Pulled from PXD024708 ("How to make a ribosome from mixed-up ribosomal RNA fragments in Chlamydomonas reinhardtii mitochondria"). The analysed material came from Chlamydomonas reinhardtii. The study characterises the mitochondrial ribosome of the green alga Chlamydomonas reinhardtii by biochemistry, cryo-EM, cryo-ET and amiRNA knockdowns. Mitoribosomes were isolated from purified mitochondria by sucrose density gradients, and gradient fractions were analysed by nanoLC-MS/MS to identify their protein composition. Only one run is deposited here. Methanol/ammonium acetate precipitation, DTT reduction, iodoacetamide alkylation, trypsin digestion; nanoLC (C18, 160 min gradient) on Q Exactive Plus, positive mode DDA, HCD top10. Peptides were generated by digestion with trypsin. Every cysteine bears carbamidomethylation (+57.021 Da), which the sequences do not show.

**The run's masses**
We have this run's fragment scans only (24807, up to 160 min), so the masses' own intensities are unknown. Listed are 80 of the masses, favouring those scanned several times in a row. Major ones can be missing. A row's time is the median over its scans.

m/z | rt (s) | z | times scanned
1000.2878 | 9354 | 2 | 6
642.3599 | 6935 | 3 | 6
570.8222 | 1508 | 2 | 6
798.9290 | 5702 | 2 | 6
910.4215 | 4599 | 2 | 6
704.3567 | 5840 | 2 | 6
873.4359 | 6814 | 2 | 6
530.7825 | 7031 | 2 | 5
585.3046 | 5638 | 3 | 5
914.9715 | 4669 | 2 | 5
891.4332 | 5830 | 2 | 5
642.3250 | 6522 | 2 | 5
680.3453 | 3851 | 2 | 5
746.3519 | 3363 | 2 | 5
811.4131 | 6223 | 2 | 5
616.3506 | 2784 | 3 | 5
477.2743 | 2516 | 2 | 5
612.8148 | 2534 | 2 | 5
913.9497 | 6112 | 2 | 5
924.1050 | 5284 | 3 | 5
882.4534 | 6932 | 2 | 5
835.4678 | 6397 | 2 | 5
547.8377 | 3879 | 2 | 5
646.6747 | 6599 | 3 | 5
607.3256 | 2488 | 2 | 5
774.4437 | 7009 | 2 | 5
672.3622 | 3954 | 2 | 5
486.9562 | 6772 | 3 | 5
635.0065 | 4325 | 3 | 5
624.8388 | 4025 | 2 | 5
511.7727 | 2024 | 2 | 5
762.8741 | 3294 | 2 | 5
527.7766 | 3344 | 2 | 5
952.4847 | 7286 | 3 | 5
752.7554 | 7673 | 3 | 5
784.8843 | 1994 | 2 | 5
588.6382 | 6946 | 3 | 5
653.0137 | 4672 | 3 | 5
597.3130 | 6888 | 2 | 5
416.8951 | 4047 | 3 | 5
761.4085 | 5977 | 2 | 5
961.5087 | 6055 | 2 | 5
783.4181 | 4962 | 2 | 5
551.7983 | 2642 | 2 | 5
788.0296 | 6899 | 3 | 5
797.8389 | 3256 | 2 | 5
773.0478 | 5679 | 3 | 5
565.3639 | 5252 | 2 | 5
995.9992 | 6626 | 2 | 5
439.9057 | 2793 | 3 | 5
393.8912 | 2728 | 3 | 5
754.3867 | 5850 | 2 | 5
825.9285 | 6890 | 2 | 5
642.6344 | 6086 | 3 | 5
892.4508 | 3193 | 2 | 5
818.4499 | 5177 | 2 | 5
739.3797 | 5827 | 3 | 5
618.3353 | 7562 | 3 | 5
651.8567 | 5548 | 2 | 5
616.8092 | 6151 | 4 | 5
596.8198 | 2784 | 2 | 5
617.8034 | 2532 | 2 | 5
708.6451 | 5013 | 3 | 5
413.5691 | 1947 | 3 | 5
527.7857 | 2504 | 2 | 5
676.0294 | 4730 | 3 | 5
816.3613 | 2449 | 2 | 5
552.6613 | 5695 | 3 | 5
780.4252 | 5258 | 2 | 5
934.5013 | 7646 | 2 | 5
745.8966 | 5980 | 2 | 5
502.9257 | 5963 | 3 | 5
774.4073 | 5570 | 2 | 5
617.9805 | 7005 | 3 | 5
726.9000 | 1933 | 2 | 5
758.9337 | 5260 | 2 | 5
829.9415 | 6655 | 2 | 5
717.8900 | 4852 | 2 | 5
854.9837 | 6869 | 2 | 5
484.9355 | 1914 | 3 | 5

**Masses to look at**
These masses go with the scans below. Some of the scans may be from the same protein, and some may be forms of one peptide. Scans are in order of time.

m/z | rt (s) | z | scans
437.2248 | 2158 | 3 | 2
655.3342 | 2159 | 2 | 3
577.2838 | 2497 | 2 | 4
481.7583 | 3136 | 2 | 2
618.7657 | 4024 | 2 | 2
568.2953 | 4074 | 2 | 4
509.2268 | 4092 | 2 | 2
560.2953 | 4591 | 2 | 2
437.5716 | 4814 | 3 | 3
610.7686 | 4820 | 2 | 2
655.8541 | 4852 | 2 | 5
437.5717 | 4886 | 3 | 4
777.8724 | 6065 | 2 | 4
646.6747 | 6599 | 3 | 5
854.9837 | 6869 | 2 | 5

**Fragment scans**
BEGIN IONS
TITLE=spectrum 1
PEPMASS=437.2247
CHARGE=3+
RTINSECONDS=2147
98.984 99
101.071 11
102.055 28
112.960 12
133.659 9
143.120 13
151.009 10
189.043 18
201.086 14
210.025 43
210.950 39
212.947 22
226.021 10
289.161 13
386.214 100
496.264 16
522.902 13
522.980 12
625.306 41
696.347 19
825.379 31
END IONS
Identified fragments: y3 = 289.161 | y4 = 386.214 | b6 = 496.264 | b7 = 625.306 | b8 = 696.347 | b9 = 825.379 | Imm-E = 102.055
Match: RGAPGGEAEVPGGR
Posterior probability: 90%
Alternatives: nothing close
Source protein: Large ribosomal subunit protein uL23c (MRPL23, A0ABF7PHG0)

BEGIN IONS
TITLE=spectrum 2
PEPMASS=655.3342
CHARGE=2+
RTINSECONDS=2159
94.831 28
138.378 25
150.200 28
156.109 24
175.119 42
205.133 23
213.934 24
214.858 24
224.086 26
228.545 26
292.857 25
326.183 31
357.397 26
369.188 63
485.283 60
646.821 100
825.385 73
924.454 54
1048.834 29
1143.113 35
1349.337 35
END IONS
Identified fragments: y1 = 175.119 | y5 = 485.283 | b9 = 825.385 | b10 = 924.454 | y4-NH3 = 369.188 | parent-NH3++ = 646.821
Match: RGAPGGEAEVPGGR
Posterior probability: 60%
Alternatives: nothing close
Source protein: Large ribosomal subunit protein uL23c (MRPL23, A0ABF7PHG0), if the peptide is right

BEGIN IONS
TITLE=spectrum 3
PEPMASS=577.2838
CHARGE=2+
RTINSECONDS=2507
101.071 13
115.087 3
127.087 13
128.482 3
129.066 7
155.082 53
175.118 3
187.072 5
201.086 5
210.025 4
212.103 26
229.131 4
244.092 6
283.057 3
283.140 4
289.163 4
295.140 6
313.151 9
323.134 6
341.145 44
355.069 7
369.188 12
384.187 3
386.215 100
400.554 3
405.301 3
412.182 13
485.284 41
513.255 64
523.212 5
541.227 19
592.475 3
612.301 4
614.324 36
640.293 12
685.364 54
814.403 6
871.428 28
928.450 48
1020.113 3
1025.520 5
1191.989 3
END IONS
Identified fragments: y1 = 175.118 | y3 = 289.163 | y4 = 386.215 | y5 = 485.284 | y6 = 614.324 | y7 = 685.364 | y8 = 814.403 | y9 = 871.428 | y10 = 928.450 | y11++ = 513.255 | b2 = 129.066 | b4 = 283.140 | y4-NH3 = 369.188 | a2 = 101.071 | PG-CO internal = 127.087 | PG internal = 155.082 | GE internal = 187.072 | EA internal = 201.086 | PGG internal = 212.103 | GGE internal = 244.092 | PGGE internal = 341.145 | PGGEA internal = 412.182 | PGGEAE internal = 541.227
Match: GAPGGEAEVPGGR
Posterior probability: 99%
Alternatives: nothing close
Source protein: Large ribosomal subunit protein uL23c (MRPL23, A0ABF7PHG0)

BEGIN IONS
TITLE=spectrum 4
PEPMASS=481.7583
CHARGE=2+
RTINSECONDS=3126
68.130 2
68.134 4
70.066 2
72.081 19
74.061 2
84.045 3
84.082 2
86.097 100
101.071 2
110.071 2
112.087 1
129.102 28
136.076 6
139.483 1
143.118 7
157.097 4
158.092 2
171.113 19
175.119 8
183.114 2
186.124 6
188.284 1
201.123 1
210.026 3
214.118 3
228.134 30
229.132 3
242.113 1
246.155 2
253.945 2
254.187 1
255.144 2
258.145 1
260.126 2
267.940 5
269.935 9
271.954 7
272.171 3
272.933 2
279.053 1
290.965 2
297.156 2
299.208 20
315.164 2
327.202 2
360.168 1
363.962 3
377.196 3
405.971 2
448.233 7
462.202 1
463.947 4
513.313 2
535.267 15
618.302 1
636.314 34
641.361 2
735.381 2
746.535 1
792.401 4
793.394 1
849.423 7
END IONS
Identified fragments: y1 = 175.119 | y2 = 246.155 | y3 = 377.196 | y4 = 448.233 | y5 = 535.267 | y6 = 636.314 | y7 = 735.381 | y8 = 792.401 | y9 = 849.423 | b2 = 171.113 | b3 = 228.134 | b4 = 327.202 | y1-NH3 = 158.092 | y2-NH3 = 229.132 | y3-NH3 = 360.168 | y6-H2O = 618.302 | a2 = 143.118 | a4 = 299.208 | GV-CO internal = 129.102 | GV internal = 157.097 | VT-H2O internal = 183.114 | VT internal = 201.123 | GGV internal = 214.118 | TSA-H2O internal = 242.113 | GVT internal = 258.145 | TSA internal = 260.126 | GGVT internal = 315.164 | Imm-V = 72.081 | Imm-T = 74.061 | Imm-L/I = 86.097 | Imm-R-NH3 = 112.087
Match: LGGVTSAMAR
Posterior probability: 99%
Alternatives: nothing close
Source protein: Malic enzyme (CHLRE_06g268750v5, A0A2K3DN65)

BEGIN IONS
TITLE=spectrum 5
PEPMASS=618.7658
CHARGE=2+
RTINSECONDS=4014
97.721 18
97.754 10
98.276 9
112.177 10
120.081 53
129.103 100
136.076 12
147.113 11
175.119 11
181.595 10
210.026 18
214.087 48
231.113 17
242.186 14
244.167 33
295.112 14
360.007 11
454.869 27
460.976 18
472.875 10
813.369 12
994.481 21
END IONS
Identified fragments: y1 = 147.113 | y2 = 244.167 | y6 = 813.369 | b2 = 295.112 | y1-H2O = 129.103 | b2-CH4SO = 231.113 | Imm-F = 120.081 | Imm-Y = 136.076
Match: FM[Oxidation]EDYYQPK
Posterior probability: 99%
Alternatives: nothing close
Source protein: Malic enzyme (CHLRE_06g268750v5, A0A2K3DN65)

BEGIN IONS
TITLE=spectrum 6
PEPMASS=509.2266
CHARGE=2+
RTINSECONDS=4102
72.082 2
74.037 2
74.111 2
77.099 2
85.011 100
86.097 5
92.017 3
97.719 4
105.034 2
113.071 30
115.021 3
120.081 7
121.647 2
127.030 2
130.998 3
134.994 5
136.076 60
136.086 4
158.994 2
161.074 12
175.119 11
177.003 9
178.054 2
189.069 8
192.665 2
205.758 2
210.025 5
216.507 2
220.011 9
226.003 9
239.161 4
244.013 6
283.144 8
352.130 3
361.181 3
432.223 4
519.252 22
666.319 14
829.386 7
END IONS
Identified fragments: y1 = 175.119 | y3 = 361.181 | y4 = 432.223 | y5 = 519.252 | y6 = 666.319 | y7 = 829.386 | b2 = 189.069 | b3 = 352.130 | a2 = 161.074 | Imm-F = 120.081 | Imm-Y = 136.076
Match: GMYFSAADR
Posterior probability: 99%
Alternatives: nothing close
Source protein: Malic enzyme (CHLRE_06g268750v5, A0A2K3DN65)

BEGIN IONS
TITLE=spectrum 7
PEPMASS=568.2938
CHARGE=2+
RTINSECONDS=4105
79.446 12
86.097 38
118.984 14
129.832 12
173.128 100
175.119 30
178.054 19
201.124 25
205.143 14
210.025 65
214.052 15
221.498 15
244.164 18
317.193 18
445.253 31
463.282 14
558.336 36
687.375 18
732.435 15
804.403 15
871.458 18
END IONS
Identified fragments: y1 = 175.119 | y3 = 317.193 | y4 = 445.253 | y5 = 558.336 | y6 = 687.375 | b2 = 201.124 | y8-CH4SO = 871.458 | a2 = 173.128 | Imm-L/I = 86.097
Match: SLTM[Oxidation]ELQAAR
Posterior probability: 99%
Alternatives: nothing close
Source protein: Malic enzyme (CHLRE_06g268750v5, A0A2K3DN65)

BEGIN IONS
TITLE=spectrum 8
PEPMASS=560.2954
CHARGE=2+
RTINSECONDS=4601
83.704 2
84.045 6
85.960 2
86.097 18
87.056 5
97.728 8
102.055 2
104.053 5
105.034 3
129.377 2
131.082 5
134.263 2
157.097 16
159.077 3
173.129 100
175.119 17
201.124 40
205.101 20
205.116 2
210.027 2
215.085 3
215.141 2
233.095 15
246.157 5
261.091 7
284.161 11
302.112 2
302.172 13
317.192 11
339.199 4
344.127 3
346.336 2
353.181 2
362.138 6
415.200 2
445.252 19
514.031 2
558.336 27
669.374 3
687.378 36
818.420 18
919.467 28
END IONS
Relative to scan 7, this peptide measures about 16.00 Da lighter. The peaks in common include that scan's b2, y1, y3, y4, y5 and y6.
Identified fragments: y1 = 175.119 | y2 = 246.157 | y3 = 317.192 | y4 = 445.252 | y5 = 558.336 | y6 = 687.378 | y7 = 818.420 | y8 = 919.467 | b2 = 201.124 | b3 = 302.172 | y6-H2O = 669.374 | b3-H2O = 284.161 | b4-H2O = 415.200 | a2 = 173.129 | TM-CO internal = 205.101 | TM-H2O internal = 215.085 | LT internal = 215.141 | TM internal = 233.095 | ME internal = 261.091 | TME-H2O internal = 344.127 | TME internal = 362.138 | Imm-E-H2O = 84.045 | Imm-L/I = 86.097 | Imm-E = 102.055 | Imm-M = 104.053
Match: SLTMELQAAR
Posterior probability: 99%
Alternatives: nothing close
Source protein: Malic enzyme (CHLRE_06g268750v5, A0A2K3DN65)

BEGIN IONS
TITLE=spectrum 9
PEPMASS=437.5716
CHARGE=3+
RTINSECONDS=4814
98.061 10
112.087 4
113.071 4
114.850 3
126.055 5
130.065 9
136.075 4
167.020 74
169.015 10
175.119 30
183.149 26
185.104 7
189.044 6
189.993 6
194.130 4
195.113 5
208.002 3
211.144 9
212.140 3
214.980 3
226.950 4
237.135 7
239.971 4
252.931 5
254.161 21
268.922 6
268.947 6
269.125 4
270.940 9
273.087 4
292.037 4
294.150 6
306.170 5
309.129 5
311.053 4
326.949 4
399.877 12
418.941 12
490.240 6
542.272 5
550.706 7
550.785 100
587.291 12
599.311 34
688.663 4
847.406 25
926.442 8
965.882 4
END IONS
Identified fragments: y1 = 175.119 | y3 = 490.240 | y4 = 587.291 | y4++ = 294.150 | y6 = 847.406 | y8++ = 550.785 | y9++ = 599.311 | y9+++ = 399.877 | b2 = 211.144 | y8-NH3++ = 542.272 | a2 = 183.149 | PP internal = 195.113 | PR internal = 254.161 | Imm-R-NH3 = 112.087 | Imm-Y = 136.075
Match: LPPRPYPWER
Posterior probability: 99%
Alternatives: nothing close
Source protein: Large ribosomal subunit protein uL23c (MRPL23, A0ABF7PHG0)

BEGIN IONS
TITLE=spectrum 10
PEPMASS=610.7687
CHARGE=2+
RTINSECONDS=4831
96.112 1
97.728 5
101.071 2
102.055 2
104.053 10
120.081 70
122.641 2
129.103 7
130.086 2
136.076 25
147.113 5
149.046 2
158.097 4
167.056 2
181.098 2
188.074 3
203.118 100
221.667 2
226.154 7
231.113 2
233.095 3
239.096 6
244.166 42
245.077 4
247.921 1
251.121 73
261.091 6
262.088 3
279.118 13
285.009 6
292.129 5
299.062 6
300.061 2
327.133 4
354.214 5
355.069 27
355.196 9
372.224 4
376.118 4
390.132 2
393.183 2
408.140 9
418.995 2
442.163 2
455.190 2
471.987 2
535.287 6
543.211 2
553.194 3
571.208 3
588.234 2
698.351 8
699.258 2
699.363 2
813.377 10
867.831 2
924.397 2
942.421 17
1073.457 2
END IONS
Against scan 5, the neutral mass is about 15.99 Da lighter. The peaks in common include that scan's y1, y2 and y6. Shifted by that mass: that scan's b2 to 279.118.
Identified fragments: y1 = 147.113 | y2 = 244.166 | y3 = 372.224 | y4 = 535.287 | y5 = 698.351 | y6 = 813.377 | y7 = 942.421 | y8 = 1073.457 | b2 = 279.118 | y1-H2O = 129.103 | y1-NH3 = 130.086 | y2-H2O = 226.154 | y3-H2O = 354.214 | y3-NH3 = 355.196 | a2 = 251.121 | ME-CO internal = 233.095 | ED internal = 245.077 | ME internal = 261.091 | YQ internal = 292.129 | YY internal = 327.133 | MED internal = 376.118 | EDY-H2O internal = 390.132 | EDY internal = 408.140 | DYY internal = 442.163 | YYQ internal = 455.190 | EDYY internal = 571.208 | Imm-Q = 101.071 | Imm-E = 102.055 | Imm-M = 104.053 | Imm-F = 120.081 | Imm-Y = 136.076
Match: FMEDYYQPK
Posterior probability: 99%
Alternatives: nothing close
Source protein: Malic enzyme (CHLRE_06g268750v5, A0A2K3DN65)

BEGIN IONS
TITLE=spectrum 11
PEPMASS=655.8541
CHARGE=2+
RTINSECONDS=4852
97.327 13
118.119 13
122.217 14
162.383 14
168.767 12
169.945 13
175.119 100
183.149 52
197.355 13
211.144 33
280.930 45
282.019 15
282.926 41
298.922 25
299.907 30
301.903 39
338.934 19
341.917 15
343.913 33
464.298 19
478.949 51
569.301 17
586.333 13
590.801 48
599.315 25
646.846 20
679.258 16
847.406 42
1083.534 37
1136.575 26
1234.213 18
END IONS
Same neutral mass as scan 9, at another charge. Recurring here: that scan's b2, y1, y6 and y9++.
Identified fragments: y1 = 175.119 | y6 = 847.406 | y9++ = 599.315 | b2 = 211.144 | b4 = 464.298 | b9 = 1136.575 | y8-NH3 = 1083.534 | y9-NH3++ = 590.801 | a2 = 183.149 | parent-H2O++ = 646.846
Match: LPPRPYPWER
Posterior probability: 90%
Alternatives: nothing close
Source protein: Large ribosomal subunit protein uL23c (MRPL23, A0ABF7PHG0)

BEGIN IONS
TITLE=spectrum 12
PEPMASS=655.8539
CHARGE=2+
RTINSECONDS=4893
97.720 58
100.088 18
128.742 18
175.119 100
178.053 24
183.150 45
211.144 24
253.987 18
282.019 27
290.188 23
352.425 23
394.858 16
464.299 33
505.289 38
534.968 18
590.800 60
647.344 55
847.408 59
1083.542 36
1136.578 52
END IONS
The same neutral mass as scan 9, at another charge. The peaks in common include that scan's b2, y1 and y6.
Identified fragments: y1 = 175.119 | y6 = 847.408 | b2 = 211.144 | b4 = 464.299 | b9 = 1136.578 | y8-NH3 = 1083.542 | y9-NH3++ = 590.800 | b3-H2O = 290.188 | a2 = 183.150 | parent-NH3++ = 647.344
Match: LPPRPYPWER
Posterior probability: 90%
Alternatives: nothing close
Source protein: Large ribosomal subunit protein uL23c (MRPL23, A0ABF7PHG0)

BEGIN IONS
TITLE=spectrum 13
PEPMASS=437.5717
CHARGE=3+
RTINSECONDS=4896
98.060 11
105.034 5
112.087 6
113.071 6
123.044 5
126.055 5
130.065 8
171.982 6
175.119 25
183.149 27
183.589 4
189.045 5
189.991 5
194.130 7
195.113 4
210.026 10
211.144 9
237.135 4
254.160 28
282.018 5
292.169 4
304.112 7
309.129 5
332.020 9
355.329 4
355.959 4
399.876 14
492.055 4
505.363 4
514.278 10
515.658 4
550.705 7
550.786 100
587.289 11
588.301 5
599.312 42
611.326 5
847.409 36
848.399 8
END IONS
The same neutral mass as scan 12, in a different charge state and at about the same time. Recurring here: that scan's b2, y1 and y6.
Identified fragments: y1 = 175.119 | y4 = 587.289 | y6 = 847.409 | y8++ = 550.786 | y9++ = 599.312 | y9+++ = 399.876 | b2 = 211.144 | a2 = 183.149 | PP internal = 195.113 | PR internal = 254.160 | PRPY internal = 514.278 | PPRPY internal = 611.326 | Imm-R-NH3 = 112.087
Match: LPPRPYPWER
Posterior probability: 99%
Alternatives: nothing close
Source protein: Large ribosomal subunit protein uL23c (MRPL23, A0ABF7PHG0)

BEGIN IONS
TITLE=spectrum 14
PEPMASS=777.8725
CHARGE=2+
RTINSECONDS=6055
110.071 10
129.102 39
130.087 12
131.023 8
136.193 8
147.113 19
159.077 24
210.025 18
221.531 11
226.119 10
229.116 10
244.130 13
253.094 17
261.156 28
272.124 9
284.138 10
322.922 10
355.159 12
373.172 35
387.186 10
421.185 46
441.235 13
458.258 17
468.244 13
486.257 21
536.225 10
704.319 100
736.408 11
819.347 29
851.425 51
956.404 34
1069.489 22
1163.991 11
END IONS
Identified fragments: y1 = 147.113 | y2 = 261.156 | y3 = 421.185 | y5 = 704.319 | y6 = 819.347 | y7 = 956.404 | y8 = 1069.489 | b2 = 159.077 | b4 = 373.172 | b5 = 486.257 | b8 = 851.425 | y1-H2O = 129.102 | y1-NH3 = 130.087 | y2-NH3 = 244.130 | b4-H2O = 355.159 | b5-H2O = 468.244 | a5 = 458.258 | HD internal = 253.094 | GVD internal = 272.124 | PW internal = 284.138 | HDPW internal = 536.225 | Imm-H = 110.071
Match: TGVDLLHDPWCNK
Posterior probability: 99%
Alternatives: nothing close
Source protein: Malic enzyme (CHLRE_06g268750v5, A0A2K3DN65)

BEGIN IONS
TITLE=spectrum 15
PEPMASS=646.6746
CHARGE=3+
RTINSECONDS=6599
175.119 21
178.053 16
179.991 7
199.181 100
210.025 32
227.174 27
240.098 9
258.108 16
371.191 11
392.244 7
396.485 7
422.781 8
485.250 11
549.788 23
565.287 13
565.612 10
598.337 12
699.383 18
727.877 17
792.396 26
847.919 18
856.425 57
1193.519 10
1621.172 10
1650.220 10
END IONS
Identified fragments: y1 = 175.119 | y3 = 485.250 | y4 = 598.337 | y5 = 699.383 | y8++ = 549.788 | y11++ = 727.877 | y12++ = 792.396 | y13++ = 856.425 | b2 = 227.174 | a2 = 199.181 | QE-H2O internal = 240.098 | QE internal = 258.108 | LQE internal = 371.191
Match: LLQELQDRNETLFYR
Posterior probability: 99%
Alternatives: nothing close
Source protein: Malic enzyme (CHLRE_06g268750v5, A0A2K3DN65)

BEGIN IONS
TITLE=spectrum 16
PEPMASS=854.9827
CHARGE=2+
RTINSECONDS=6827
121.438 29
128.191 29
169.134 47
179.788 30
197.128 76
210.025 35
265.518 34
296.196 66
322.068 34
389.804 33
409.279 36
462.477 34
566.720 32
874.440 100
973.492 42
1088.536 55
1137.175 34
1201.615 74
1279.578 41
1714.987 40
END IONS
Identified fragments: y8 = 874.440 | y9 = 973.492 | y10 = 1088.536 | y11 = 1201.615 | b4 = 409.279 | PVV internal = 296.196
Match: VLPVVIDVGTNNEALR
Posterior probability: 90%
Alternatives: nothing close
Source protein: Malic enzyme (CHLRE_06g268750v5, A0A2K3DN65)

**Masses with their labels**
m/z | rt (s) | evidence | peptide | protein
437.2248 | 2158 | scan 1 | RGAPGGEAEVPGGR | MRPL23
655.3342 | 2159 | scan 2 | RGAPGGEAEVPGGR (uncertain) | MRPL23, if the peptide is right
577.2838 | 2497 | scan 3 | GAPGGEAEVPGGR | MRPL23
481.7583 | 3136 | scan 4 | LGGVTSAMAR | Malic enzyme (A0A2K3DN65)
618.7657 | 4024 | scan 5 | FM[Oxidation]EDYYQPK | Malic enzyme (A0A2K3DN65)
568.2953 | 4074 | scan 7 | SLTM[Oxidation]ELQAAR | Malic enzyme (A0A2K3DN65)
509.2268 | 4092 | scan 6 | GMYFSAADR | Malic enzyme (A0A2K3DN65)
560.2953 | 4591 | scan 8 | SLTMELQAAR | Malic enzyme (A0A2K3DN65)
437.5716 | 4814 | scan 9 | LPPRPYPWER | MRPL23
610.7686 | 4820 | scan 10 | FMEDYYQPK | Malic enzyme (A0A2K3DN65)
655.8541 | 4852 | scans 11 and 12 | LPPRPYPWER | MRPL23
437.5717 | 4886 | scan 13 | LPPRPYPWER | MRPL23
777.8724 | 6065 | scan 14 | TGVDLLHDPWCNK | Malic enzyme (A0A2K3DN65)
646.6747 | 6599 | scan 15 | LLQELQDRNETLFYR | Malic enzyme (A0A2K3DN65)
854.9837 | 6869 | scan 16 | VLPVVIDVGTNNEALR | Malic enzyme (A0A2K3DN65)

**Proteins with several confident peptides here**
- Scans 1, 3, 9, 11, 12 and 13: 3 peptides of Large ribosomal subunit protein uL23c (MRPL23, A0ABF7PHG0). These scans cover residues 191-200 and 207-220 of its 226 residues. Scan 2 may belong here too.
- Scans 4, 5, 6, 7, 8, 10, 14, 15 and 16: 7 peptides of Malic enzyme (CHLRE_06g268750v5, A0A2K3DN65). These scans cover residues 62-74, 96-114, 124-133, 137-151, 185-193 and 251-266 of its 637 residues.